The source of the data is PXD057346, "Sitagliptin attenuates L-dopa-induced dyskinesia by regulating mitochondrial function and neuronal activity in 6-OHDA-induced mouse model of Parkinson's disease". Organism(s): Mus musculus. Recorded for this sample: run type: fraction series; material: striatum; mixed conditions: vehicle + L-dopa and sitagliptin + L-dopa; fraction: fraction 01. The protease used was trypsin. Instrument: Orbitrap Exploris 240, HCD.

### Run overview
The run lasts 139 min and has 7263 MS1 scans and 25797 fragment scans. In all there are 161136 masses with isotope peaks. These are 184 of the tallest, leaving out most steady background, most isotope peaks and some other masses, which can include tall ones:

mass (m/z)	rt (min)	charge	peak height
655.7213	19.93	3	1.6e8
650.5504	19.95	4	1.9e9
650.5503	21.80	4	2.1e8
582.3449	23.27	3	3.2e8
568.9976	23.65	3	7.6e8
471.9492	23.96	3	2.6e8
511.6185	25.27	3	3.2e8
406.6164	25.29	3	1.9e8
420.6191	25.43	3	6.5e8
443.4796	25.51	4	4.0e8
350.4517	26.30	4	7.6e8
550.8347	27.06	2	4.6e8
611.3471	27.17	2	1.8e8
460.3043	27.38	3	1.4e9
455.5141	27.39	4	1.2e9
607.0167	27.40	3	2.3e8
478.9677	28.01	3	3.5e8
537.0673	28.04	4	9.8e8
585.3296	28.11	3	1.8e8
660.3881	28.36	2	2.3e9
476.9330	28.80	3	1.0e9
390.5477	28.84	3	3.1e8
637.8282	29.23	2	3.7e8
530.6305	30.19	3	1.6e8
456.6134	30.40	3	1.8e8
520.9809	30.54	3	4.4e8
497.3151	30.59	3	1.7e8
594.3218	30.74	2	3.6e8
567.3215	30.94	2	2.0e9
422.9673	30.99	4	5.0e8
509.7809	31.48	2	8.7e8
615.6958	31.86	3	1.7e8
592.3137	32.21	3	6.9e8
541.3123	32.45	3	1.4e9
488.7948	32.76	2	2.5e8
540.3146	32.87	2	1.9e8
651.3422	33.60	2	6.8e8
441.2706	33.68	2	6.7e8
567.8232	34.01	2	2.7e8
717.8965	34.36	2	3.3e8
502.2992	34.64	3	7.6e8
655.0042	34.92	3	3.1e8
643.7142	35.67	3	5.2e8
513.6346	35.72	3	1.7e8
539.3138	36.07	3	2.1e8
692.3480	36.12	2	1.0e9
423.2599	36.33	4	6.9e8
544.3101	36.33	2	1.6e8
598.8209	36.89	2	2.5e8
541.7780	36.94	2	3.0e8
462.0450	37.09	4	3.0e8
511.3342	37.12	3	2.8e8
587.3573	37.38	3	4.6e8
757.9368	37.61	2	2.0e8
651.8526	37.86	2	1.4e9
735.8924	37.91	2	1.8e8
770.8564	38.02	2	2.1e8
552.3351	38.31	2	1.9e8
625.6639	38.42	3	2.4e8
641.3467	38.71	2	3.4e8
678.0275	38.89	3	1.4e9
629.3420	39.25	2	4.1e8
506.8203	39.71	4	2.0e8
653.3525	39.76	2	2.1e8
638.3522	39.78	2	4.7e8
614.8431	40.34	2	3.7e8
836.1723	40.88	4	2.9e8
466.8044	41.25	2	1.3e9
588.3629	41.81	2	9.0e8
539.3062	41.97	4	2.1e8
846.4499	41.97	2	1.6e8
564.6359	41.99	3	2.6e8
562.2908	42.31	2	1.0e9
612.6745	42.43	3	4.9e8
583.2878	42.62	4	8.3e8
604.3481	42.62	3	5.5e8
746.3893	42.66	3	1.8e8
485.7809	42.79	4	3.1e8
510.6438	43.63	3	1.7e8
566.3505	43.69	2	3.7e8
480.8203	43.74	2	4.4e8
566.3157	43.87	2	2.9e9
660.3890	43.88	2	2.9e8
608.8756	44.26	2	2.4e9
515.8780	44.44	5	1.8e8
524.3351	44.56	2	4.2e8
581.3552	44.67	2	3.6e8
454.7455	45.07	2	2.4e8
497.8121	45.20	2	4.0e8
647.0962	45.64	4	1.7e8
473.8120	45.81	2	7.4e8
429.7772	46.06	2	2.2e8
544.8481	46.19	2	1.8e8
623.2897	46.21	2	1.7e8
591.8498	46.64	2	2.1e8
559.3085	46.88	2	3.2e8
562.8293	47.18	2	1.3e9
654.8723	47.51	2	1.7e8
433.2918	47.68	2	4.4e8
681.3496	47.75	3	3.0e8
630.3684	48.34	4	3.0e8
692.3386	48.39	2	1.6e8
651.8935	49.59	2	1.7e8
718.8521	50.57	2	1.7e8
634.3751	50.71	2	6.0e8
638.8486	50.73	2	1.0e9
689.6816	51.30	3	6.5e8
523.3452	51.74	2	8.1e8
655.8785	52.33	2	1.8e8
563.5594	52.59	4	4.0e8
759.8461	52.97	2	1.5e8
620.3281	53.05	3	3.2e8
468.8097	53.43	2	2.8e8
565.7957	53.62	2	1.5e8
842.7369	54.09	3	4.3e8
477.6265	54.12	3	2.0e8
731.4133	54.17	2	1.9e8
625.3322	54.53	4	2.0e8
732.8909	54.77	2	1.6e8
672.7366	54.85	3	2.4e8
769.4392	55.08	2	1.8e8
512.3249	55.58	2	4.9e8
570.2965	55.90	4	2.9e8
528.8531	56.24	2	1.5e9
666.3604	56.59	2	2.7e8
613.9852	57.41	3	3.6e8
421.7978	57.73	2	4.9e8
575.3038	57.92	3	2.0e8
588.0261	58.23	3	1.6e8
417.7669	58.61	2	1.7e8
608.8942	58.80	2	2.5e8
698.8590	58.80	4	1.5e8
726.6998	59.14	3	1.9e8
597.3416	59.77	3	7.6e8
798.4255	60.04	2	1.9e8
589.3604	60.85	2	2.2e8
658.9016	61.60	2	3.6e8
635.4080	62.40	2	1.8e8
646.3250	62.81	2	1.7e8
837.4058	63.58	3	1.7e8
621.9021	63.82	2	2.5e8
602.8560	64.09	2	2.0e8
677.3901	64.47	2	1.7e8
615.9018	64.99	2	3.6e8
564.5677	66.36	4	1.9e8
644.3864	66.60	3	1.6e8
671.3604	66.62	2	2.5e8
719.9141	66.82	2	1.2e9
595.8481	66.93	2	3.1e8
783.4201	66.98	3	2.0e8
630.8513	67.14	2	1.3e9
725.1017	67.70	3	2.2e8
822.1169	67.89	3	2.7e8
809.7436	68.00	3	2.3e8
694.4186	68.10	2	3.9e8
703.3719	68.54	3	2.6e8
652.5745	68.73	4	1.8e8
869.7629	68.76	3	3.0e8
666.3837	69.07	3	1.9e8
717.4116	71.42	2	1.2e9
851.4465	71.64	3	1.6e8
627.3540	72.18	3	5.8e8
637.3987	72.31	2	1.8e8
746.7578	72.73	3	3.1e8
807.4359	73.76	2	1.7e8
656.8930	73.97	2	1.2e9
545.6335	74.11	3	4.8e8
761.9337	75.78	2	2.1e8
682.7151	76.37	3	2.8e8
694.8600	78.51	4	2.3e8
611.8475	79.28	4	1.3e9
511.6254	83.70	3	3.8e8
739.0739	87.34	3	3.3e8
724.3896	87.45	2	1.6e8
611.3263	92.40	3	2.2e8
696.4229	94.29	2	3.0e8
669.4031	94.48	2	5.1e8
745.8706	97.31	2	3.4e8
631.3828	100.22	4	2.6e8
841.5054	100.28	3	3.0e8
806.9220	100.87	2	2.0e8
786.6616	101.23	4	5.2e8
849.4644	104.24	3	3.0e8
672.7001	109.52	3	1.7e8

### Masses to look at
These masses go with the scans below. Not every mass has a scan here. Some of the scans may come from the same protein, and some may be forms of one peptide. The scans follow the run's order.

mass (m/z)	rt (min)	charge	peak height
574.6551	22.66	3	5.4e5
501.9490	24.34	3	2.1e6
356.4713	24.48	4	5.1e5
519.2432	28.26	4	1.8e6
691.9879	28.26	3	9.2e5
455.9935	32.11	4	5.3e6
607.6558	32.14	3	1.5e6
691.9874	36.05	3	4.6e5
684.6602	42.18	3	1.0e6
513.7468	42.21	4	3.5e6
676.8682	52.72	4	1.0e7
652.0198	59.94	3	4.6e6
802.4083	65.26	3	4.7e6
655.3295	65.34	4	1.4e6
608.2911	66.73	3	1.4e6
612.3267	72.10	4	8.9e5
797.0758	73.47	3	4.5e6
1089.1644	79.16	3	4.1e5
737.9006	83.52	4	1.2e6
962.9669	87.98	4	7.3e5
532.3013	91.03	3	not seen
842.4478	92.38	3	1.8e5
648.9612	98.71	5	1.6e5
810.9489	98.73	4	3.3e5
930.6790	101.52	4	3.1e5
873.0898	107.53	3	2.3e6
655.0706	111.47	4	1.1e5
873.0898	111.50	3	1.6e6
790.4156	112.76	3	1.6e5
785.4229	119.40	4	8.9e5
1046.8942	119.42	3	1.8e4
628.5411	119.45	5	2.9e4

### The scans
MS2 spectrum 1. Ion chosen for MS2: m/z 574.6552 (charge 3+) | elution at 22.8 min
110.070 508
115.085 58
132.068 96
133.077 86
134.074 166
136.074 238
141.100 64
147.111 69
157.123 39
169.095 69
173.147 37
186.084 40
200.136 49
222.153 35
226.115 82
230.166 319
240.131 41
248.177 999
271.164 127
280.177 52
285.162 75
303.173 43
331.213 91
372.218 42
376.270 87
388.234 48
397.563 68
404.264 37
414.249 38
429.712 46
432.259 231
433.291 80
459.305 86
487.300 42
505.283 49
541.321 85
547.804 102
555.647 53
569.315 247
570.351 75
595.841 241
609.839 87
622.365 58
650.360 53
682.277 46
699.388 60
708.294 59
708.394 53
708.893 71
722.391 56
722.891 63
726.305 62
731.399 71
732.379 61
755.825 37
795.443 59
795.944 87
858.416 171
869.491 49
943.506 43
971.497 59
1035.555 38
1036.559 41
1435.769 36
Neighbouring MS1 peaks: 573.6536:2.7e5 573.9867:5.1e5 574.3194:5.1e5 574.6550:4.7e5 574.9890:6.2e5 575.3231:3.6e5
Best hit: not identified

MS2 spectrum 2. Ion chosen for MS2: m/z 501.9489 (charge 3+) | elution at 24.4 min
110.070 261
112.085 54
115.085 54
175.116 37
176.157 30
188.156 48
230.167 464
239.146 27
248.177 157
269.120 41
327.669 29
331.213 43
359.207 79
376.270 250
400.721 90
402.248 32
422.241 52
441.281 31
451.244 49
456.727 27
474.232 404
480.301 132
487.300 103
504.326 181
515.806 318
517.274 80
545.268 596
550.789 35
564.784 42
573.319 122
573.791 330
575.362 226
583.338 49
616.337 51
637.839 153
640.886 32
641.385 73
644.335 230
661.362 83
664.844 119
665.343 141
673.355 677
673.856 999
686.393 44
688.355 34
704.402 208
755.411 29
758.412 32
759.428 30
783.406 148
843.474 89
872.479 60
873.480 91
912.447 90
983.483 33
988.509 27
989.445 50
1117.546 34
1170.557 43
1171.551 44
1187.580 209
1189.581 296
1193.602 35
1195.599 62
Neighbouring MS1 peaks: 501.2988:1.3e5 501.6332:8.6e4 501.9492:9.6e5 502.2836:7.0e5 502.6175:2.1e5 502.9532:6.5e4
Best hit: (tmt)-EDAVREAQK(tmt)
How sure: confident, 99%
Alternative assignments: none
Protein: Vigilin (Hdlbp, Q8VDJ3)
Marked peaks: imm R-NH3 = 112.09, intact tag = 230.17, a1 = 331.21, b1 = 359.21, y1 = 376.27, b5(2+) = 400.72, y5-NH3(2+) = 422.24, b6-NH3(2+) = 456.73, b2 = 474.23, y2-NH3 = 487.30, y2 = 504.33, y7(2+) = 515.81, a3 = 517.27, b3 = 545.27, b8(2+) = 564.78, y8(2+) = 573.32, y3 = 575.36, a4 = 616.34, b4 = 644.34, y4-H2O = 686.39, y4 = 704.40, b5-NH3 = 783.41, y5-NH3 = 843.47, b6-NH3 = 912.45, b7-NH3 = 983.48

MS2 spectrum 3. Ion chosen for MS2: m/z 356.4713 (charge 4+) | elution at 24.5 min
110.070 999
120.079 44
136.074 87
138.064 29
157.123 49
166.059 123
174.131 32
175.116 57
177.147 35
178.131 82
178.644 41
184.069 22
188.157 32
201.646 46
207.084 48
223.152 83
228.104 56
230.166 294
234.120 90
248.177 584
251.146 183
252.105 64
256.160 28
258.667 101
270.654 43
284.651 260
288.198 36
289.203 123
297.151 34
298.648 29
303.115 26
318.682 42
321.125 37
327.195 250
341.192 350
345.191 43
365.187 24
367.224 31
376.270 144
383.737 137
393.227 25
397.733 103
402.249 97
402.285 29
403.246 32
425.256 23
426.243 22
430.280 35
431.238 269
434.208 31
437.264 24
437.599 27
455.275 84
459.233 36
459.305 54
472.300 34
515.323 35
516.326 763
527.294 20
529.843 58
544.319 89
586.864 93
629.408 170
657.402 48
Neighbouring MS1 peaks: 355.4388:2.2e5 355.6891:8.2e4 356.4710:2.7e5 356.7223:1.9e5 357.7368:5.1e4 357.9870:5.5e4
Best hit: (tmt)-LHNSLIGT(-h2o)K(tmt)
How sure: fairly confident, 90%
Alternative assignments: none
Protein: Vigilin (Hdlbp, Q8VDJ3)
Marked peaks: imm H = 110.07, intact tag = 230.17, y3(2+) = 258.67, b4(2+) = 341.19, y1 = 376.27, b5(2+) = 397.73, y2 = 459.31, y3 = 516.33, y4 = 629.41

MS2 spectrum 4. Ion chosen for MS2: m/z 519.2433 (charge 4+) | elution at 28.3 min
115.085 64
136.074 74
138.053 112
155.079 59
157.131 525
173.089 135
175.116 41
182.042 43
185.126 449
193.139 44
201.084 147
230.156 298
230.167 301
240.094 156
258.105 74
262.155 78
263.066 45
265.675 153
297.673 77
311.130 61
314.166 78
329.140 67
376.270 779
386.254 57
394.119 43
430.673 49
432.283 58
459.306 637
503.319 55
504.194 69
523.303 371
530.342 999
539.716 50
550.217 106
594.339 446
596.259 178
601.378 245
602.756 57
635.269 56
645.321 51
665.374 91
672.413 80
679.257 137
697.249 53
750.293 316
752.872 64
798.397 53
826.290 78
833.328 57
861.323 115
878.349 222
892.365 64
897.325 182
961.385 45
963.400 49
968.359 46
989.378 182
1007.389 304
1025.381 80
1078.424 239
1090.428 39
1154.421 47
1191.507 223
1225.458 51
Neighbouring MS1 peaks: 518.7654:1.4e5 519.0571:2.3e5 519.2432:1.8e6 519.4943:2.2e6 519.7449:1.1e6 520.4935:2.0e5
Best hit: LAEQAERYDDMASAM(ox)K(tmt)
How sure: fairly confident, 85%
Alternative assignments: anything else, doubtful, 15%
Protein: 14-3-3 protein eta (Ywhah, P68510)
Marked peaks: imm Y = 136.07, a2 = 157.13, b2 = 185.13, y2-CH4SO(2+) = 230.16, intact tag = 230.17, y2(2+) = 262.16, y3-CH4SO(2+) = 265.68, y3(2+) = 297.67, AEQ-H2O internal = 311.13, b3 = 314.17, AEQ internal = 329.14, y1 = 376.27, YDD internal = 394.12, y2-CH4SO = 459.31, y2 = 523.30, y3-CH4SO = 530.34, RYDD internal = 550.22, y3 = 594.34, b10(2+) = 596.26, b7 = 798.40, b10 = 1191.51

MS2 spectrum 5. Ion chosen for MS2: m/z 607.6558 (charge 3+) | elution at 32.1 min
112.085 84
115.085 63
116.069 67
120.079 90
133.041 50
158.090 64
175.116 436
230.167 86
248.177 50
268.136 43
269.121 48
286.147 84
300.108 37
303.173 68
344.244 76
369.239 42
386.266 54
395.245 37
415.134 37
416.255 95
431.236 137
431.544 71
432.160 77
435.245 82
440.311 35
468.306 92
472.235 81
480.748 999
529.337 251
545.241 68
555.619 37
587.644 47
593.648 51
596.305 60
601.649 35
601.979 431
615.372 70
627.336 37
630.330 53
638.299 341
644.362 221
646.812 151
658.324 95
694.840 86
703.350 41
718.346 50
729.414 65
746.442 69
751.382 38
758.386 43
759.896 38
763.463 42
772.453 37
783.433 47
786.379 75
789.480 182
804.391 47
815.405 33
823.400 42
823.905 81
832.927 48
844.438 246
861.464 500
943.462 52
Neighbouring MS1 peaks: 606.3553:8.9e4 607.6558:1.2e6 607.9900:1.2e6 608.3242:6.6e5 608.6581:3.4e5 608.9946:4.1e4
Best hit: (tmt)-RVFNDC(cam)RDIIQR
How sure: confident, 99%
Alternative assignments: none
Protein: Guanine nucleotide-binding protein G(olf) subunit alpha (Gnal, Q8CGK7) (or a close relative)
Marked peaks: imm R-NH3 = 112.09, imm F = 120.08, imm C(cam) = 133.04, y1-NH3 = 158.09, y1 = 175.12, intact tag = 230.17, y2-NH3 = 286.15, y2 = 303.17, b1 = 386.27, y3 = 416.26, b5(2+) = 431.24, DC(cam)R internal = 432.16, b2-NH3 = 468.31, y7-NH3(2+) = 472.24, y7(2+) = 480.75, y4 = 529.34, C(cam)RDI internal = 545.24, precursor-H2O(3+) = 601.65, precursor-NH3(3+) = 601.98, b3-NH3 = 615.37, y5-NH3 = 627.34, b8-NH3(2+) = 638.30, y5 = 644.36, b8(2+) = 646.81, b9-NH3(2+) = 694.84, b9(2+) = 703.35, y11(2+) = 718.35, b4-NH3 = 729.41, b4 = 746.44, b10-NH3(2+) = 751.38, b10(2+) = 759.90, y6-NH3 = 783.43, b11-NH3(2+) = 815.41, b5-NH3 = 844.44, b5 = 861.46, y7-NH3 = 943.46

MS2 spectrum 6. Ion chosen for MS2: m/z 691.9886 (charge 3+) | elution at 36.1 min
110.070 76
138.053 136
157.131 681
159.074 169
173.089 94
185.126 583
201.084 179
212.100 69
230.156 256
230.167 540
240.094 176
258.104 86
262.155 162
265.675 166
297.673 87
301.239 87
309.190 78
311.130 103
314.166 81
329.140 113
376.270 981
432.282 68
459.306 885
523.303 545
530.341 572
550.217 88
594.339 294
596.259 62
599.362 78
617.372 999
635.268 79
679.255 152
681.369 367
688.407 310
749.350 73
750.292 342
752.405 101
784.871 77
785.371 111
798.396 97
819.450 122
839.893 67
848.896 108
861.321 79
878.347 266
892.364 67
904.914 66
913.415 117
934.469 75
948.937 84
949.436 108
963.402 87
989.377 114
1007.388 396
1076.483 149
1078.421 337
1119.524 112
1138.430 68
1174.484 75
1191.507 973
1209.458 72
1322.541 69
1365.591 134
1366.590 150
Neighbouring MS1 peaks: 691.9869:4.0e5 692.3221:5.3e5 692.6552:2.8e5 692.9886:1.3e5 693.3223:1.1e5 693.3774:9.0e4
The same neutral mass as scan 4, at another charge, but 8 min later. Shared peaks include that scan's b7, b10, b10(2+), y1, y2, y2(2+), y3 and y3(2+).
Best hit: LAEQAERYDDMASAM(ox)K(tmt)
How sure: confident, 99%
Alternative assignments: none
Protein: 14-3-3 protein eta (Ywhah, P68510)
Marked peaks: a2 = 157.13, b2 = 185.13, y2-CH4SO(2+) = 230.16, intact tag = 230.17, y2(2+) = 262.16, y3-CH4SO(2+) = 265.68, y3(2+) = 297.67, AEQ-H2O internal = 311.13, b3 = 314.17, AEQ internal = 329.14, y1 = 376.27, y2-CH4SO = 459.31, y2 = 523.30, y3-CH4SO = 530.34, RYDD internal = 550.22, y3 = 594.34, b10(2+) = 596.26, y4-CH4SO = 617.37, y4 = 681.37, y5-CH4SO = 688.41, y5 = 752.41, b7 = 798.40, y6-CH4SO = 819.45, y7-CH4SO = 934.47, b9 = 1076.48, b10-NH3 = 1174.48, b10 = 1191.51, b11 = 1322.54

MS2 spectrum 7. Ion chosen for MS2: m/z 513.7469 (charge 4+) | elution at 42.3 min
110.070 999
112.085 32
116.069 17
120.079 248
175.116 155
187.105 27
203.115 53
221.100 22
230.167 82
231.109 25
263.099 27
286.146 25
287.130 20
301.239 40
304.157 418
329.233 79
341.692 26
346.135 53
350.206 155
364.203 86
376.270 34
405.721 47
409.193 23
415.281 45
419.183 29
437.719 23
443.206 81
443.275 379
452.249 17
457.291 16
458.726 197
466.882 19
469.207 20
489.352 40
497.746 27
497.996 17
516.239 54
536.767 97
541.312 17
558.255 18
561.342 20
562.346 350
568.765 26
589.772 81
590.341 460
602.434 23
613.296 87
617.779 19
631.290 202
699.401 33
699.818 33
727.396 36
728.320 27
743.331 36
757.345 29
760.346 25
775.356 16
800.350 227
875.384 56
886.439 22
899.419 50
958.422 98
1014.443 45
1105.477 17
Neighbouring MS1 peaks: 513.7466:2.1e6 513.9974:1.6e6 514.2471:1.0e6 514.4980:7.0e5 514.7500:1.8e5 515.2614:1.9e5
Best hit: (tmt)-VNFHM(ox)FDVGGQRDER
How sure: confident, 99%
Alternative assignments: none
Protein: Guanine nucleotide-binding protein G(olf) subunit alpha (Gnal, Q8CGK7) (or a close relative)
Marked peaks: imm H = 110.07, imm R-NH3 = 112.09, imm F = 120.08, y1 = 175.12, intact tag = 230.17, FD internal = 263.10, y2-H2O = 286.15, y2-NH3 = 287.13, a1 = 301.24, y2 = 304.16, b1 = 329.23, b4(2+) = 364.20, y7(2+) = 409.19, a2 = 415.28, y3 = 419.18, b5(2+) = 437.72, b2 = 443.28, y8(2+) = 458.73, precursor-CH4SO(4+) = 497.75, precursor-CH4SO(4+) M+1 = 498.00, y9(2+) = 516.24, y4-NH3 = 558.26, a3 = 562.35, b7(2+) = 568.77, y10(2+) = 589.77, b3 = 590.34, a4 = 699.40, b4 = 727.40, y6-NH3 = 743.33, y7-NH3 = 800.35, y8-NH3 = 899.42, y9-NH3 = 1014.44

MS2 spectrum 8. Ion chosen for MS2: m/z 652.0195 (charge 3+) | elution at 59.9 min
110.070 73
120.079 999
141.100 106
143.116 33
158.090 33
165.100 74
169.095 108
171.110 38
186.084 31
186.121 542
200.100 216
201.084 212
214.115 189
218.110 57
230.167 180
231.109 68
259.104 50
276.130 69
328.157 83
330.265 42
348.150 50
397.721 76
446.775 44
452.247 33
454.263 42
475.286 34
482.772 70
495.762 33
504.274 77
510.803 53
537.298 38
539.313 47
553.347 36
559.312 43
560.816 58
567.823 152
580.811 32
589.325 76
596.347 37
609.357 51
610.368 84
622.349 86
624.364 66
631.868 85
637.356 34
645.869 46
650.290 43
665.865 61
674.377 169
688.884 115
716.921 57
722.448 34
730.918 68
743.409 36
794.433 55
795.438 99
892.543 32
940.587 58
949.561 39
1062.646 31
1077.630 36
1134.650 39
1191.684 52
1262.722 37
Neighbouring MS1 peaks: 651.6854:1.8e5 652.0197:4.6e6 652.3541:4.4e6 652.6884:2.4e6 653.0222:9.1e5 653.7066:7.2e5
Best hit: unknown

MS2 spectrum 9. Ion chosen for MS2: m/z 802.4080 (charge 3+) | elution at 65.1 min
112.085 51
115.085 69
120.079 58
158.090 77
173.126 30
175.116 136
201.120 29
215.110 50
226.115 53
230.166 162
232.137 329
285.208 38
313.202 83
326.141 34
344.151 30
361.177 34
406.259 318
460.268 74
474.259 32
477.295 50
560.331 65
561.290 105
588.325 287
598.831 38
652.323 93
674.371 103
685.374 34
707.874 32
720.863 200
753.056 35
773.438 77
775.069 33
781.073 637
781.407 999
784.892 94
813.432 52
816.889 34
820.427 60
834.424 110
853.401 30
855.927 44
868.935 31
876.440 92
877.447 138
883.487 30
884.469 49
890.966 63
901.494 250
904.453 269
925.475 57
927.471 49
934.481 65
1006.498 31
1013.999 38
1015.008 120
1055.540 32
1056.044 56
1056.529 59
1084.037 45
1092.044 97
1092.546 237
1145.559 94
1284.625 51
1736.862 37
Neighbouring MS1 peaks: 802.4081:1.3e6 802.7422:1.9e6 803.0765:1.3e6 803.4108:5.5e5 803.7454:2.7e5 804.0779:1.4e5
Best hit: (tmt)-M(ox)FQPQNLREDQVLSLEGR
How sure: confident, 99%
Alternative assignments: none
Protein: Probable proline--tRNA ligase, mitochondrial (Pars2, Q8CFI5)
Marked peaks: imm R-NH3 = 112.09, imm F = 120.08, y1-NH3 = 158.09, y1 = 175.12, y2-NH3 = 215.11, intact tag = 230.17, y2 = 232.14, y3-NH3 = 344.15, y3 = 361.18, b2-CH4SO = 460.27, y4 = 474.26, y5 = 561.29, b3-CH4SO = 588.33, b3 = 652.32, y6 = 674.37, b4-CH4SO = 685.37, y12(2+) = 707.87, y7 = 773.44, precursor-CH4SO(3+) = 781.07, precursor-CH4SO(3+) M+1 = 781.41, b5-CH4SO = 813.43, b11(2+) = 816.89, y15-NH3(2+) = 868.94, y15(2+) = 877.45, y8-H2O = 883.49, y8-NH3 = 884.47, y8 = 901.49, b6-CH4SO = 927.47, y17-NH3(2+) = 1006.50, y17(2+) = 1015.01, y10 = 1145.56, y11-NH3 = 1284.63, y15-NH3 = 1736.86

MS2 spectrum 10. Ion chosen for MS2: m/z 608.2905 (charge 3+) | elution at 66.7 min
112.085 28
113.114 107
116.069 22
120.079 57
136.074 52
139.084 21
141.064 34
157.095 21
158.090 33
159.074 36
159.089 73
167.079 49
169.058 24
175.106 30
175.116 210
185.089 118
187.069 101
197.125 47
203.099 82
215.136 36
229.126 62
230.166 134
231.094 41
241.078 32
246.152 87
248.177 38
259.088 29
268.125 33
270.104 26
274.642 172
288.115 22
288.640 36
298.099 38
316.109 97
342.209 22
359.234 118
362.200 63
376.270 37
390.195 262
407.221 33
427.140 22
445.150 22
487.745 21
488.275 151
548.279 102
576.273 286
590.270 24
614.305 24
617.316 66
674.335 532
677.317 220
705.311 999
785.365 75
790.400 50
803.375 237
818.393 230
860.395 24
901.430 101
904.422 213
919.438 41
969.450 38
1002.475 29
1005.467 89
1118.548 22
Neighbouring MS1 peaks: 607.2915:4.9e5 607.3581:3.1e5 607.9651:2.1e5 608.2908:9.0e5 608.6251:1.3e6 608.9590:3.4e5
Best hit: (tmt)-C(cam)WELTTEGEEIAR
How sure: confident, 99%
Alternative assignments: none
Protein: Phenylalanine--tRNA ligase alpha subunit (Farsa, Q8C0C7)
Marked peaks: imm R-NH3 = 112.09, y1-NH3 = 158.09, EG-CO internal = 159.07, imm W = 159.09, EG-H2O internal = 169.06, TT-CO internal = 175.11, y1 = 175.12, TT-H2O internal = 185.09, EG internal = 187.07, LT-H2O internal = 197.13, TT internal = 203.10, LT internal = 215.14, y2-NH3 = 229.13, intact tag = 230.17, TE internal = 231.09, EE-H2O internal = 241.08, y2 = 246.15, EE internal = 259.09, TEG-H2O internal = 270.10, TEG internal = 288.12, EGE-H2O internal = 298.10, EGE internal = 316.11, y3-NH3 = 342.21, y3 = 359.23, a1 = 362.20, b1 = 390.20, EGEE internal = 445.15, y4 = 488.28, a2 = 548.28, b2 = 576.27, y5 = 617.32, y6 = 674.34, a3 = 677.32, b3 = 705.31, y7-H2O = 785.37, a4 = 790.40, y7 = 803.38, b4 = 818.39, b5-H2O = 901.43, y8 = 904.42, b5 = 919.44, b6-H2O = 1002.48, y9 = 1005.47, y10 = 1118.55

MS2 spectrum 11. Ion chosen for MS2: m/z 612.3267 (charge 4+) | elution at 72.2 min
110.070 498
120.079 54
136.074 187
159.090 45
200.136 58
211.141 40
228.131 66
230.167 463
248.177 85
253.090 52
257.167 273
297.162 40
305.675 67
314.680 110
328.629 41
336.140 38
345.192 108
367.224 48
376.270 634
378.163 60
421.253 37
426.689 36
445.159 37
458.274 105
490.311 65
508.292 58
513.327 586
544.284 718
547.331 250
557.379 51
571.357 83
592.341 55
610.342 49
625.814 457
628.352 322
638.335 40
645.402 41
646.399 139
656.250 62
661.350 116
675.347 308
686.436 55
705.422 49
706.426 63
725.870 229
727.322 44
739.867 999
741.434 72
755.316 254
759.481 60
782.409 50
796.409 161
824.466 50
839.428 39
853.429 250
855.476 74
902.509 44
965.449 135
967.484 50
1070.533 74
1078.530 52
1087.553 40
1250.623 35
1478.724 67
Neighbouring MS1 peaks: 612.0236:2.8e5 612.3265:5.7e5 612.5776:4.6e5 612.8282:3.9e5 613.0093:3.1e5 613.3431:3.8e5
Best hit: (tmt)-DLINRMDYVEINIDHK(tmt)
How sure: confident, 99%
Alternative assignments: none
Protein: Vigilin (Hdlbp, Q8VDJ3)
Marked peaks: imm H = 110.07, imm Y = 136.07, IN-CO internal = 200.14, IN internal = 228.13, intact tag = 230.17, DH internal = 253.09, y2(2+) = 257.17, y3-H2O(2+) = 305.68, y3(2+) = 314.68, b1 = 345.19, y1 = 376.27, DYV internal = 378.16, b5(2+) = 421.25, b2 = 458.27, y2 = 513.33, b7(2+) = 544.28, b3 = 571.36, y3-H2O = 610.34, b8(2+) = 625.81, y3 = 628.35, b9(2+) = 675.35, b10(2+) = 739.87, y4 = 741.43, b11(2+) = 796.41, b5-NH3 = 824.47, b12(2+) = 853.43, y5 = 855.48, b14(2+) = 967.48, b7-NH3 = 1070.53, b7 = 1087.55, b8 = 1250.62, b10 = 1478.72

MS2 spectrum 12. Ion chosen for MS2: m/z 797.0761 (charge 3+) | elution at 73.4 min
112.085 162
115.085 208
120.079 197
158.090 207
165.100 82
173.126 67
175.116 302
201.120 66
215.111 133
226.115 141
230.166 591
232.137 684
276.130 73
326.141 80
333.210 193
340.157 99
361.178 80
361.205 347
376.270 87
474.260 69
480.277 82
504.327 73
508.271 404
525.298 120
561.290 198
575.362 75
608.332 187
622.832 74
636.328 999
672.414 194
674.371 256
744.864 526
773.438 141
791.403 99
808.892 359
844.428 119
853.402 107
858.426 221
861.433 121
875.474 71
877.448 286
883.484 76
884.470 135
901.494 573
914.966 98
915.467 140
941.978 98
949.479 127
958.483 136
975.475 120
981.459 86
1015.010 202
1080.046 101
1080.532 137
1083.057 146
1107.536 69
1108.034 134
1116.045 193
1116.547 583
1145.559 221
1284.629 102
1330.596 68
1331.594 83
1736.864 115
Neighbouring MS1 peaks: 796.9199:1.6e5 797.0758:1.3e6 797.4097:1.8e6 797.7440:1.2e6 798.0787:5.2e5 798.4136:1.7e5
Against scan 9, this peptide measures about 16.00 Da lighter. The peaks in common include scan 9's y4, y5, y6, y7, y8, y10, y15(2+) and y17(2+). Moved by the same mass, divided by the ion's charge: scan 9's b3 to 636.33, b11(2+) to 808.89.
Best hit: (tmt)-MFQPQNLREDQVLSLEGR
How sure: confident, 99%
Alternative assignments: none
Protein: Probable proline--tRNA ligase, mitochondrial (Pars2, Q8CFI5)
Marked peaks: imm R-NH3 = 112.09, imm F = 120.08, y1-NH3 = 158.09, LS-CO internal = 173.13, y1 = 175.12, LS internal = 201.12, y2-NH3 = 215.11, QP internal = 226.12, intact tag = 230.17, y2 = 232.14, FQ internal = 276.13, a1 = 333.21, PQN internal = 340.16, y3 = 361.18, b1 = 361.21, y4 = 474.26, a2 = 480.28, b2 = 508.27, y5 = 561.29, a3 = 608.33, b8(2+) = 622.83, b3 = 636.33, y6 = 674.37, b10(2+) = 744.86, y7 = 773.44, precursor-NH3(3+) = 791.40, b11(2+) = 808.89, b12(2+) = 858.43, b5 = 861.43, y15(2+) = 877.45, y8-H2O = 883.48, y8-NH3 = 884.47, y8 = 901.49, b13(2+) = 914.97, b13(2+) M+1 = 915.47, b14-H2O(2+) = 949.48, b14(2+) = 958.48, b6 = 975.48, y17(2+) = 1015.01, y10 = 1145.56, y11-NH3 = 1284.63, y15-NH3 = 1736.86

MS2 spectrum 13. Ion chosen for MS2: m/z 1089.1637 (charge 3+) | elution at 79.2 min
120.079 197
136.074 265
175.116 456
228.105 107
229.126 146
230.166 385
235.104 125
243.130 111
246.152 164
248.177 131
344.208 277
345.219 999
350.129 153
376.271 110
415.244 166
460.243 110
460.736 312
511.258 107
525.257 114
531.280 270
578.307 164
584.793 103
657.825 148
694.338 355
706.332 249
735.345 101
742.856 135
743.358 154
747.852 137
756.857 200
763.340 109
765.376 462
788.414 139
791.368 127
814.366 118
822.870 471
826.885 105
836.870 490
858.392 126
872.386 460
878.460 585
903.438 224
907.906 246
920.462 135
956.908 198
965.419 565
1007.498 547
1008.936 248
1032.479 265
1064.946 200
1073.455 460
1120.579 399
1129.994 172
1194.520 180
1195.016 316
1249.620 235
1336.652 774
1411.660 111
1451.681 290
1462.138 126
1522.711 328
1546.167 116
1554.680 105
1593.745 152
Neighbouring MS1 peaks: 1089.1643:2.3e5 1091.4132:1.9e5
Best hit: (tmt)-NAYARDEFTNTC(cam)AADSEIELAYADVAR
How sure: confident, 99%
Alternative assignments: none
Protein: Chloride intracellular channel protein 5 (Clic5, Q8BXK9)
Marked peaks: imm F = 120.08, imm Y = 136.07, y1 = 175.12, y2-NH3 = 229.13, intact tag = 230.17, AY internal = 235.10, EI internal = 243.13, y2 = 246.15, b1 = 344.21, y3 = 345.22, YAD internal = 350.13, b2 = 415.24, y4 = 460.24, b6(2+) = 460.74, b7(2+) = 525.26, y5 = 531.28, b3 = 578.31, y6 = 694.34, b10(2+) = 706.33, b11-H2O(2+) = 747.85, b11(2+) = 756.86, y7 = 765.38, b5-NH3 = 788.41, b12(2+) = 836.87, b13(2+) = 872.39, y8 = 878.46, b6-NH3 = 903.44, b14(2+) = 907.91, b6 = 920.46, b15-NH3(2+) = 956.91, b15(2+) = 965.42, y9 = 1007.50, b16(2+) = 1008.94, b7-NH3 = 1032.48, b17-NH3(2+) = 1064.95, b17(2+) = 1073.46, y10 = 1120.58, b18(2+) = 1129.99, b19(2+) = 1194.52, b19(2+) M+1 = 1195.02, y11 = 1249.62, y12 = 1336.65, b10 = 1411.66, y13 = 1451.68, y14 = 1522.71, y15 = 1593.75

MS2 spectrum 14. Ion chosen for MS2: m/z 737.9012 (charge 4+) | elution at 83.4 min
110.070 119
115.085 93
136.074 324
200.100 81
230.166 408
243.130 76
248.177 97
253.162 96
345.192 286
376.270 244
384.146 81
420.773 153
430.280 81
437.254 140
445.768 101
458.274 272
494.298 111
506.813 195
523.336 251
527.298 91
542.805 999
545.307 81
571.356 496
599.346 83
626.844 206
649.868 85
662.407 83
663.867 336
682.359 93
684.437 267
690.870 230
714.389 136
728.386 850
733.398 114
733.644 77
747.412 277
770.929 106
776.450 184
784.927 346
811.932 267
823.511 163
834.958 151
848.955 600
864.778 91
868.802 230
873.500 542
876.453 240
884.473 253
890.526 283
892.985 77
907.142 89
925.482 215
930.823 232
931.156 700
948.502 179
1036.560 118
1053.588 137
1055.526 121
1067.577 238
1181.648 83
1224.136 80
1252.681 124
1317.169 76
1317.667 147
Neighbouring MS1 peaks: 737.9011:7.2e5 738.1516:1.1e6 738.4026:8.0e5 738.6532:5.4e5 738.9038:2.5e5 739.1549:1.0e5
Best hit: (tmt)-DIILREDLEELQAQYPNRFK(tmt)
How sure: confident, 99%
Alternative assignments: none
Protein: NADH-cytochrome b5 reductase 1 (Cyb5r1, Q9DB73)
Marked peaks: imm Y = 136.07, QA internal = 200.10, intact tag = 230.17, LE internal = 243.13, b1 = 345.19, y1 = 376.27, b5(2+) = 420.77, a2 = 430.28, y5-NH3(2+) = 437.25, y5(2+) = 445.77, b2 = 458.27, y2 = 523.34, y6(2+) = 527.30, b7(2+) = 542.81, b3 = 571.36, b8(2+) = 599.35, y8(2+) = 626.84, y3-NH3 = 662.41, b9(2+) = 663.87, y9-NH3(2+) = 682.36, b4 = 684.44, y9(2+) = 690.87, b10(2+) = 728.39, precursor-H2O(4+) = 733.40, precursor-NH3(4+) = 733.64, y10(2+) = 747.41, y4-NH3 = 776.45, b11(2+) = 784.93, y11(2+) = 811.93, b5-NH3 = 823.51, b12(2+) = 848.96, y19(3+) = 868.80, y5-NH3 = 873.50, y12(2+) = 876.45, b13(2+) = 884.47, y5 = 890.53, b14(2+) = 948.50, y6-NH3 = 1036.56, y6 = 1053.59, b7-NH3 = 1067.58, y7 = 1181.65, y8 = 1252.68

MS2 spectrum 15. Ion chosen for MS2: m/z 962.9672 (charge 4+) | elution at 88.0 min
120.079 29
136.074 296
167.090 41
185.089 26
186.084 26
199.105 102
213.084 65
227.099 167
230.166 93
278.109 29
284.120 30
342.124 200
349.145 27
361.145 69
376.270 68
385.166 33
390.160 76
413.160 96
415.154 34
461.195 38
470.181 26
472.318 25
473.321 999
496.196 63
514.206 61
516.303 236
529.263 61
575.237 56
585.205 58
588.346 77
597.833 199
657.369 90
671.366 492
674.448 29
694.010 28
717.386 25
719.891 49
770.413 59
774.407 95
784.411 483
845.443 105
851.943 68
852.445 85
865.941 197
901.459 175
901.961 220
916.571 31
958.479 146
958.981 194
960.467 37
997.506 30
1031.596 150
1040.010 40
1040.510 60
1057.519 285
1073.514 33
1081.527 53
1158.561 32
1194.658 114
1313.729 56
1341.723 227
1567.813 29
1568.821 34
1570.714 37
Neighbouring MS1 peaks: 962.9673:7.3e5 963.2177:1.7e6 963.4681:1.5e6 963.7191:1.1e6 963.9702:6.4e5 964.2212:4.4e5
Best hit: (tmt)-SK(tmt)IEDYFPEYANYTVPEDATPDAGEDPK(tmt)
How sure: confident, 99%
Alternative assignments: none
Protein: Guanine nucleotide-binding protein G(olf) subunit alpha (Gnal, Q8CGK7)
Marked peaks: imm F = 120.08, imm Y = 136.07, PD-CO internal = 185.09, AN internal = 186.08, TP internal = 199.11, PD internal = 213.08, PE internal = 227.10, intact tag = 230.17, NY internal = 278.11, PDA internal = 284.12, PED internal = 342.12, YAN internal = 349.15, y1 = 376.27, DATP internal = 385.17, PEY internal = 390.16, PEDA internal = 413.16, PEYA internal = 461.20, PDAGE internal = 470.18, y2 = 473.32, PEDAT internal = 514.21, b5(2+) = 516.30, y8(2+) = 529.26, PEYAN internal = 575.24, PDAGED internal = 585.21, y3 = 588.35, b6(2+) = 597.83, b7(2+) = 671.37, b2 = 674.45, y4 = 717.39, b8(2+) = 719.89, y5 = 774.41, b9(2+) = 784.41, y6 = 845.44, b10(2+) = 865.94, b11(2+) = 901.46, b11(2+) M+1 = 901.96, b4 = 916.57, b12(2+) = 958.48, b12(2+) M+1 = 958.98, y7 = 960.47, b5 = 1031.60, b13(2+) = 1040.01, b13(2+) M+1 = 1040.51, y8 = 1057.52, b14-H2O(2+) = 1081.53, y9 = 1158.56, b6 = 1194.66, a7 = 1313.73, b7 = 1341.72, b9 = 1567.81, b9 M+1 = 1568.82, y13 = 1570.71

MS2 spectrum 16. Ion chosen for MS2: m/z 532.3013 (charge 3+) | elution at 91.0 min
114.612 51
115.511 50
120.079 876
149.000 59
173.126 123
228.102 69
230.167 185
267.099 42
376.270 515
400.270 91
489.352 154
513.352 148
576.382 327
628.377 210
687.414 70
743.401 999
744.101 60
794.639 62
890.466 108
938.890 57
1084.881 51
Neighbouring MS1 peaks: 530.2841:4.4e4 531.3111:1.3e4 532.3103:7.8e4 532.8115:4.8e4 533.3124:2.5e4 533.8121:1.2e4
Best hit: (tmt)-LGLDDFESLK(tmt)
How sure: confident, 99%
Alternative assignments: none
Protein: Serine/threonine-protein kinase 38-like (Stk38l, Q7TSE6)
Marked peaks: imm F = 120.08, intact tag = 230.17, y1 = 376.27, b2 = 400.27, y2 = 489.35, b3 = 513.35, y3 = 576.38, b4 = 628.38, y4-H2O = 687.41, b5 = 743.40, b6 = 890.47

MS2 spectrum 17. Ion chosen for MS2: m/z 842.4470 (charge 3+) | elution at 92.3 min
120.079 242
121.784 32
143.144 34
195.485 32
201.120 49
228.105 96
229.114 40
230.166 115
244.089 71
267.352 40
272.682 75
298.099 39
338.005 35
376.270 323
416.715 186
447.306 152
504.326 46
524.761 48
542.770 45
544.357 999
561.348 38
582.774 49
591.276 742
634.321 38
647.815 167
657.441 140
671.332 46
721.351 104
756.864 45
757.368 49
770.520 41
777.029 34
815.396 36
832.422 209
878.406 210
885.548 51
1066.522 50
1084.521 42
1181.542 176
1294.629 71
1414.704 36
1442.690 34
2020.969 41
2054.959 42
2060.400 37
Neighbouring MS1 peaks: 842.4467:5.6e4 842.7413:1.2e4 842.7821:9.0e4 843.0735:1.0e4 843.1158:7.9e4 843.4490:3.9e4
Best hit: (tmt)-RTETDFSN(deam)LFAQDLLPAK(tmt)
How sure: confident, 99%
Alternative assignments: none
Protein: Glutamate decarboxylase 1 (Gad1, P48318)
Marked peaks: imm F = 120.08, N(deam)L-CO internal = 201.12, N(deam)L internal = 229.11, intact tag = 230.17, QD internal = 244.09, y3(2+) = 272.68, y1 = 376.27, b5(2+) = 416.72, y2 = 447.31, b7-H2O(2+) = 524.76, y3 = 544.36, b8(2+) = 591.28, b9(2+) = 647.82, y4 = 657.44, b10(2+) = 721.35, b11(2+) = 756.86, b11(2+) M+1 = 757.37, y5 = 770.52, b5-NH3 = 815.40, b5 = 832.42, b13(2+) = 878.41, y6 = 885.55, b7 = 1066.52, b8 = 1181.54, b9 = 1294.63

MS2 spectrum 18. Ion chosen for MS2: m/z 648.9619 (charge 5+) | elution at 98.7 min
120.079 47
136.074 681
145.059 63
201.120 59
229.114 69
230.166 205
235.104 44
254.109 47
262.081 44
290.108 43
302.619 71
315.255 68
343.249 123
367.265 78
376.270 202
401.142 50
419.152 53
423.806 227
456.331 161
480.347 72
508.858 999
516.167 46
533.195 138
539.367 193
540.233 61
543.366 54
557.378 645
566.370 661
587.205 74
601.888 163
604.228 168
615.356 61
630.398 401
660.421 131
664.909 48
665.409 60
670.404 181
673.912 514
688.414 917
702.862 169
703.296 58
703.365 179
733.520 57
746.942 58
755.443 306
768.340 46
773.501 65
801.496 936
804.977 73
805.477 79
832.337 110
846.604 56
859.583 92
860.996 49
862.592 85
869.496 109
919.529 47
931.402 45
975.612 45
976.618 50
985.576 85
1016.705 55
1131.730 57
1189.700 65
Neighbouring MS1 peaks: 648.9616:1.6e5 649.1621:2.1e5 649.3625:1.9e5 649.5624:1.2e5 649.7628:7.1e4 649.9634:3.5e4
Best hit: (tmt)-IITMLPSSM(ox)NAVEVYSGAN(deam)GILK(tmt)K(tmt)
How sure: confident, 99%
Alternative assignments: none
Protein: 3-hydroxyisobutyrate dehydrogenase, mitochondrial (Hibadh, Q99L13)
Marked peaks: imm Y = 136.07, SG internal = 145.06, VE-CO internal = 201.12, VE internal = 229.11, intact tag = 230.17, M(ox)N internal = 262.08, a1 = 315.26, b1 = 343.25, y2(2+) = 367.27, y1 = 376.27, PSSM(ox) internal = 419.15, y3(2+) = 423.81, b2 = 456.33, y4(2+) = 480.35, y5(2+) = 508.86, PSSM(ox)N internal = 533.20, b3-H2O = 539.37, b3 = 557.38, y6(2+) = 566.37, y7(2+) = 601.89, PSSM(ox)NA internal = 604.23, y8(2+) = 630.40, a4 = 660.42, y9-H2O(2+) = 664.91, y9-H2O(2+) M+1 = 665.41, b4-H2O = 670.40, y9(2+) = 673.91, b4 = 688.41, y2 = 733.52, y10(2+) = 755.44, a5 = 773.50, b5 = 801.50, y11(2+) = 804.98, y11(2+) M+1 = 805.48, y3 = 846.60, y12(2+) = 869.50, b7 = 985.58, y5 = 1016.71, y6 = 1131.73

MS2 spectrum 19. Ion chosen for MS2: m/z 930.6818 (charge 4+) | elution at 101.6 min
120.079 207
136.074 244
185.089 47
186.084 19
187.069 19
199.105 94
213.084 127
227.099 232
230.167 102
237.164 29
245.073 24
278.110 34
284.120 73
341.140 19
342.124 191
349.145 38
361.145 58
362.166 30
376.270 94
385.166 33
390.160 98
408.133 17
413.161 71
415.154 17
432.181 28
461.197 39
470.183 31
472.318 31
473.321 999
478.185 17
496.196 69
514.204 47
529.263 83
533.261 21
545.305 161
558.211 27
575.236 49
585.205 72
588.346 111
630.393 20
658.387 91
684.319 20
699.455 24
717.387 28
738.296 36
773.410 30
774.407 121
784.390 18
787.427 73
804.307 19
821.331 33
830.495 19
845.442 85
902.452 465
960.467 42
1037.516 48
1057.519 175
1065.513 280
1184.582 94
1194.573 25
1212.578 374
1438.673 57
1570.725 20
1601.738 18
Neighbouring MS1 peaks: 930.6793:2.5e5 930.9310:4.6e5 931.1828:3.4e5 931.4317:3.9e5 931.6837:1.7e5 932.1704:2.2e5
Relative to scan 15, this peptide measures about 129.14 Da lighter. Shared peaks include scan 15's y3, y4, y5, y6, y7, y8, y8(2+) and y13. Shifted by that mass, divided by the ion's charge: scan 15's b2 to 545.31, b4 to 787.43, b5 to 902.45, b6 to 1065.51, b6(2+) to 533.26.
Best hit: (tmt)-SK(succ)IEDYFPEYANYTVPEDATPDAGEDPK(tmt)
How sure: fairly confident, 90%
Alternative assignments: none
Protein: Guanine nucleotide-binding protein G(olf) subunit alpha (Gnal, Q8CGK7)
Marked peaks: imm F = 120.08, imm Y = 136.07, PD-CO internal = 185.09, AN internal = 186.08, DA internal = 187.07, TP internal = 199.11, PD internal = 213.08, PE internal = 227.10, intact tag = 230.17, y2(2+) = 237.16, ED internal = 245.07, NY internal = 278.11, PDA internal = 284.12, PDAG internal = 341.14, PED internal = 342.12, YAN internal = 349.15, y1 = 376.27, DATP internal = 385.17, PEY internal = 390.16, EDY internal = 408.13, PEDA internal = 413.16, PEYA internal = 461.20, PDAGE internal = 470.18, y2 = 473.32, EYAN internal = 478.19, PEDAT internal = 514.20, y8(2+) = 529.26, b6(2+) = 533.26, b2 = 545.31, PEYAN internal = 575.24, PDAGED internal = 585.21, y3 = 588.35, a3 = 630.39, b3 = 658.39, y4 = 717.39, PEYANY internal = 738.30, y5 = 774.41, b4 = 787.43, y6 = 845.44, b5 = 902.45, y7 = 960.47, a6 = 1037.52, y8 = 1057.52, b6 = 1065.51, a7 = 1184.58, b7-H2O = 1194.57, b7 = 1212.58, b9 = 1438.67, y13 = 1570.73, b10 = 1601.74

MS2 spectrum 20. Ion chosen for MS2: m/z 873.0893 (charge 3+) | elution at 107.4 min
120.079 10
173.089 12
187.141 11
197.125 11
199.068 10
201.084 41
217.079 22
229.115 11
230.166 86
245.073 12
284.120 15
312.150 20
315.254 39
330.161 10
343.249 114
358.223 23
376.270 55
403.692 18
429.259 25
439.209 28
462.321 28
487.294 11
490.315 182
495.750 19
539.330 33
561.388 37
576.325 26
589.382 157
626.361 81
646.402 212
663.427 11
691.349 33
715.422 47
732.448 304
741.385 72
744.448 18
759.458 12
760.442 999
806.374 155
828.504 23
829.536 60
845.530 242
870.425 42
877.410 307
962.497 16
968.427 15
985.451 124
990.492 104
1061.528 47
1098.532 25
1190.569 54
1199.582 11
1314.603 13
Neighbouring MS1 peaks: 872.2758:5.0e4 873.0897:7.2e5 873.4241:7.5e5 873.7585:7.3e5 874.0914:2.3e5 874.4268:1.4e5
Best hit: (tmt)-QAFDDAIAELDTLN(deam)EDSYK(tmt)
How sure: confident, 99%
Alternative assignments: none
Protein: 14-3-3 protein eta (Ywhah, P68510)
Marked peaks: imm F = 120.08, intact tag = 230.17, LDT-H2O internal = 312.15, LDT internal = 330.16, b1 = 358.22, y1 = 376.27, b2 = 429.26, y2 = 539.33, b3 = 576.33, y3 = 626.36, b4 = 691.35, y4 = 741.39, b5 = 806.37, y5 = 870.43, b6 = 877.41, a7 = 962.50, y6-NH3 = 968.43, y6 = 985.45, b7 = 990.49, b8 = 1061.53, y7 = 1098.53, b9 = 1190.57, y8 = 1199.58, y9 = 1314.60

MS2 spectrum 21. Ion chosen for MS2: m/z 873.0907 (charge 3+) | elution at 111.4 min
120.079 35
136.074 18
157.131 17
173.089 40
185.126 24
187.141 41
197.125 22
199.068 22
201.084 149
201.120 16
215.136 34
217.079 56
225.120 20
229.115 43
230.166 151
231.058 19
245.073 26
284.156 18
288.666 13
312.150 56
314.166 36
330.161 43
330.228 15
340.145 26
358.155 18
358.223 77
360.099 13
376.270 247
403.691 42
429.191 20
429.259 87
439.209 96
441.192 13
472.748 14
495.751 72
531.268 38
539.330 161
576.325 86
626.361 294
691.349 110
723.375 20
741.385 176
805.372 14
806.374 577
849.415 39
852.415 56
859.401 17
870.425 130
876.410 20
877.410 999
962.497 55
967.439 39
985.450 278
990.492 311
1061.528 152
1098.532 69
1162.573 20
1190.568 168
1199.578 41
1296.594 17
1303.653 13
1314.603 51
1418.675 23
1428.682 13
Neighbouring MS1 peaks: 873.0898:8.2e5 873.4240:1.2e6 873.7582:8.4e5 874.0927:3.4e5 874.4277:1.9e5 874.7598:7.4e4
Same precursor as scan 20, but 4 min later. Shared peaks include scan 20's y2, y3, y4, y5, y6, y7, y8 and y9.
Best hit: (tmt)-QAFDDAIAELDTLN(deam)EDSYK(tmt)
How sure: confident, 99%
Alternative assignments: none
Protein: 14-3-3 protein eta (Ywhah, P68510)
Marked peaks: imm F = 120.08, imm Y = 136.07, AI-CO internal = 157.13, AE-CO internal = 173.09, AI internal = 185.13, TL-CO internal = 187.14, TL-H2O internal = 197.13, DT-H2O internal = 199.07, AE internal = 201.08, LD-CO internal = 201.12, TL internal = 215.14, DT internal = 217.08, LD internal = 229.12, intact tag = 230.17, DD internal = 231.06, N(deam)E internal = 245.07, LDT-H2O internal = 312.15, IAE internal = 314.17, LDT internal = 330.16, a1 = 330.23, ELD-H2O internal = 340.15, ELD internal = 358.16, b1 = 358.22, N(deam)ED internal = 360.10, y1 = 376.27, AELD internal = 429.19, b2 = 429.26, y2 = 539.33, b3 = 576.33, y3 = 626.36, b4 = 691.35, y4-H2O = 723.38, y4 = 741.39, y12-H2O(2+) = 805.37, b5 = 806.37, a6 = 849.42, y5-H2O = 852.42, b6-H2O = 859.40, y5 = 870.43, b6 = 877.41, a7 = 962.50, y6-H2O = 967.44, y6 = 985.45, b7 = 990.49, b8 = 1061.53, y7 = 1098.53, a9 = 1162.57, b9 = 1190.57, y8 = 1199.58, y9-H2O = 1296.59, b10 = 1303.65, y9 = 1314.60, b11 = 1418.68

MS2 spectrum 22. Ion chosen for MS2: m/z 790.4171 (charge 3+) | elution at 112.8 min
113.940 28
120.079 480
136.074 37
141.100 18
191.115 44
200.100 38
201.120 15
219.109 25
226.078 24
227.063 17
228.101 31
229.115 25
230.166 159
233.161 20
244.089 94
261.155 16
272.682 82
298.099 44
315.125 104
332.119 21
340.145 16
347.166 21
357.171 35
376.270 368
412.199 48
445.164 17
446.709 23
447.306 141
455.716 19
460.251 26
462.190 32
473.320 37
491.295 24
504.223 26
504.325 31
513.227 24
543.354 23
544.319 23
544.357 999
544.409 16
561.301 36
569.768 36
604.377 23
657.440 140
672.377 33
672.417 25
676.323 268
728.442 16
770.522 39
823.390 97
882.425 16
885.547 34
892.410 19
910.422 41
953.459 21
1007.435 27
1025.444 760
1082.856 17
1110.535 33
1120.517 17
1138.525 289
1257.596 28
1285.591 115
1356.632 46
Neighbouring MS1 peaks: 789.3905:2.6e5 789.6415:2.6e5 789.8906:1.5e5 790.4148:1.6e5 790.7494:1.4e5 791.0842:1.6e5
Against scan 17, the neutral mass is about 156.09 Da lighter. Shared peaks include scan 17's y1, y2, y3, y3(2+), y4, y5 and y6. Shifted by that mass: that scan's b5 to 676.32 (b4 here), b7 to 910.42 (b6 here), b8 to 1025.44 (b7 here), b9 to 1138.53 (b8 here).
Best hit: (tmt)-TETDFSN(deam)LFAQDLLPAK(tmt)
How sure: confident, 99%
Alternative assignments: none
Protein: Glutamate decarboxylase 1 (Gad1, P48318)
Marked peaks: imm F = 120.08, FA-CO internal = 191.12, AQ internal = 200.10, N(deam)L-CO internal = 201.12, FA internal = 219.11, N(deam)L internal = 229.12, intact tag = 230.17, LF-CO internal = 233.16, QD internal = 244.09, LF internal = 261.16, y3(2+) = 272.68, AQD internal = 315.13, FAQ internal = 347.17, QDL internal = 357.17, y1 = 376.27, y2 = 447.31, b2 = 460.25, FAQD internal = 462.19, y3 = 544.36, b3 = 561.30, y4 = 657.44, b4 = 676.32, y5 = 770.52, b5 = 823.39, a6 = 882.43, y6 = 885.55, b6-H2O = 892.41, b6 = 910.42, b7-H2O = 1007.44, b7 = 1025.44, a8 = 1110.54, b8-H2O = 1120.52, b8 = 1138.53, a9 = 1257.60, b9 = 1285.59, b10 = 1356.63

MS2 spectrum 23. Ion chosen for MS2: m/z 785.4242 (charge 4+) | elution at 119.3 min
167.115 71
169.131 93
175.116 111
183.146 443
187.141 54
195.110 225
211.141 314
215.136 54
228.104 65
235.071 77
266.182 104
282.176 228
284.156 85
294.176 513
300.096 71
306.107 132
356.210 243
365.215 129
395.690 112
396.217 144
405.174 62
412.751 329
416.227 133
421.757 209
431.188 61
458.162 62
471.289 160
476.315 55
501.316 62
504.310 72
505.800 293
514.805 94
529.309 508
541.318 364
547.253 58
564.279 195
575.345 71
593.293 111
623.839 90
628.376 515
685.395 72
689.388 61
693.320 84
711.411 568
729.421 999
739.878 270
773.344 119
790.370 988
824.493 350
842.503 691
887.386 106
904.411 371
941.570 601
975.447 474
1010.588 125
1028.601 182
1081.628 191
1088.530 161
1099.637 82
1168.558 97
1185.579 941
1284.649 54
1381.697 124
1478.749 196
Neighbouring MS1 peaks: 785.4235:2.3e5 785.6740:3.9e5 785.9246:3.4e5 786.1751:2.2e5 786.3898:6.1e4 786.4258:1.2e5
Best hit: (tmt)-DAIVTIVSAM(ox)STIIPPVPLANPENQFR
How sure: confident, 99%
Alternative assignments: none
Protein: Guanine nucleotide-binding protein G(olf) subunit alpha (Gnal, Q8CGK7)
Marked peaks: PP-CO internal = 167.12, y1 = 175.12, IP-CO internal = 183.15, TI-CO internal = 187.14, PP internal = 195.11, IP internal = 211.14, TI internal = 215.14, M(ox)S internal = 235.07, PLA internal = 282.18, PPV internal = 294.18, SAM(ox) internal = 306.11, y6(2+) = 395.69, PLAN internal = 396.22, VSAM(ox) internal = 405.17, b2 = 416.23, a3 = 501.32, PPVPL internal = 504.31, b3 = 529.31, y4-NH3 = 547.25, y4 = 564.28, PPVPLA internal = 575.35, y10(2+) = 593.29, b4 = 628.38, y5 = 693.32, b5-H2O = 711.41, b5 = 729.42, y13(2+) = 739.88, y6-NH3 = 773.34, y6 = 790.37, b6-H2O = 824.49, b6 = 842.50, y7-NH3 = 887.39, y7 = 904.41, b7 = 941.57, y8 = 975.45, b8-H2O = 1010.59, b8 = 1028.60, b9-H2O = 1081.63, y9 = 1088.53, b9 = 1099.64, y10-NH3 = 1168.56, y10 = 1185.58, y11 = 1284.65, y12 = 1381.70, y13 = 1478.75

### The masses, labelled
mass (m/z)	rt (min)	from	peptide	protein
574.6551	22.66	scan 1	unlabelled	-
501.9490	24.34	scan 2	(tmt)-EDAVREAQK(tmt)	Hdlbp
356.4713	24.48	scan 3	(tmt)-LHNSLIGT(-h2o)K(tmt)	Hdlbp
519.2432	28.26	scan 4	LAEQAERYDDMASAM(ox)K(tmt)	Ywhah
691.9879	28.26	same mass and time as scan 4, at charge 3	LAEQAERYDDMASAM(ox)K(tmt)	Ywhah
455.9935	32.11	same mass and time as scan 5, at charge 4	(tmt)-RVFNDC(cam)RDIIQR	Gnal (or a close relative)
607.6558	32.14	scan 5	(tmt)-RVFNDC(cam)RDIIQR	Gnal (or a close relative)
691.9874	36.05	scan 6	LAEQAERYDDMASAM(ox)K(tmt)	Ywhah
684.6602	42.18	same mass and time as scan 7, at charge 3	(tmt)-VNFHM(ox)FDVGGQRDER	Gnal (or a close relative)
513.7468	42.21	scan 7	(tmt)-VNFHM(ox)FDVGGQRDER	Gnal (or a close relative)
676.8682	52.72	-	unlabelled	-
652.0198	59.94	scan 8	unlabelled	-
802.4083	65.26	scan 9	(tmt)-M(ox)FQPQNLREDQVLSLEGR	Pars2
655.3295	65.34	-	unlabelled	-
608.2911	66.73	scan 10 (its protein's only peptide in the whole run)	(tmt)-C(cam)WELTTEGEEIAR	Farsa (rests on one peptide)
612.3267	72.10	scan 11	(tmt)-DLINRMDYVEINIDHK(tmt)	Hdlbp
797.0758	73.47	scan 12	(tmt)-MFQPQNLREDQVLSLEGR	Pars2
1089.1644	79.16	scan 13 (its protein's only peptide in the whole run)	(tmt)-NAYARDEFTNTC(cam)AADSEIELAYADVAR	Clic5 (rests on one peptide)
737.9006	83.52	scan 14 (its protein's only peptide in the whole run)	(tmt)-DIILREDLEELQAQYPNRFK(tmt)	Cyb5r1 (rests on one peptide)
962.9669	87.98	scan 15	(tmt)-SK(tmt)IEDYFPEYANYTVPEDATPDAGEDPK(tmt)	Gnal
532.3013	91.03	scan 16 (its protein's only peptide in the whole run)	(tmt)-LGLDDFESLK(tmt)	Stk38l (rests on one peptide)
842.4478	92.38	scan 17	(tmt)-RTETDFSN(deam)LFAQDLLPAK(tmt)	Gad1
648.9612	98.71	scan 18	(tmt)-IITMLPSSM(ox)NAVEVYSGAN(deam)GILK(tmt)K(tmt)	Hibadh
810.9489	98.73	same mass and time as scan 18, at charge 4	(tmt)-IITMLPSSM(ox)NAVEVYSGAN(deam)GILK(tmt)K(tmt)	Hibadh
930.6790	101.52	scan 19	(tmt)-SK(succ)IEDYFPEYANYTVPEDATPDAGEDPK(tmt)	Gnal
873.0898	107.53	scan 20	(tmt)-QAFDDAIAELDTLN(deam)EDSYK(tmt)	Ywhah
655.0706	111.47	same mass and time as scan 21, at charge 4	(tmt)-QAFDDAIAELDTLN(deam)EDSYK(tmt)	Ywhah
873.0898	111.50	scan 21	(tmt)-QAFDDAIAELDTLN(deam)EDSYK(tmt)	Ywhah
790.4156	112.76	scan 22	(tmt)-TETDFSN(deam)LFAQDLLPAK(tmt)	Gad1
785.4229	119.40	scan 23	(tmt)-DAIVTIVSAM(ox)STIIPPVPLANPENQFR	Gnal
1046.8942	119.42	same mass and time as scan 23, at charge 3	(tmt)-DAIVTIVSAM(ox)STIIPPVPLANPENQFR	Gnal
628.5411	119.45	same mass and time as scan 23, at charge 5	(tmt)-DAIVTIVSAM(ox)STIIPPVPLANPENQFR	Gnal

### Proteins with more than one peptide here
- Scans 2, 3 and 11: 3 peptides of Vigilin (Hdlbp, Q8VDJ3). These scans cover residues 430-445, 664-672 and 780-788 of its 1268 residues.
- Scans 4, 6, 20 and 21: 2 peptides of 14-3-3 protein eta (Ywhah, P68510). These scans cover residues 13-28 and 199-217 of its 246 residues.
- Scans 5, 7, 15, 19 and 23: 4 peptides of Guanine nucleotide-binding protein G(olf) subunit alpha (Gnal, Q8CGK7). These scans cover residues 88-114, 204-218, 293-320 and 361-372 of its 381 residues. 2 of the peptides could also come from a close relative.
- Scans 17 and 22: 2 peptides of Glutamate decarboxylase 1 (Gad1, P48318). These scans cover residues 89-106 of its 593 residues.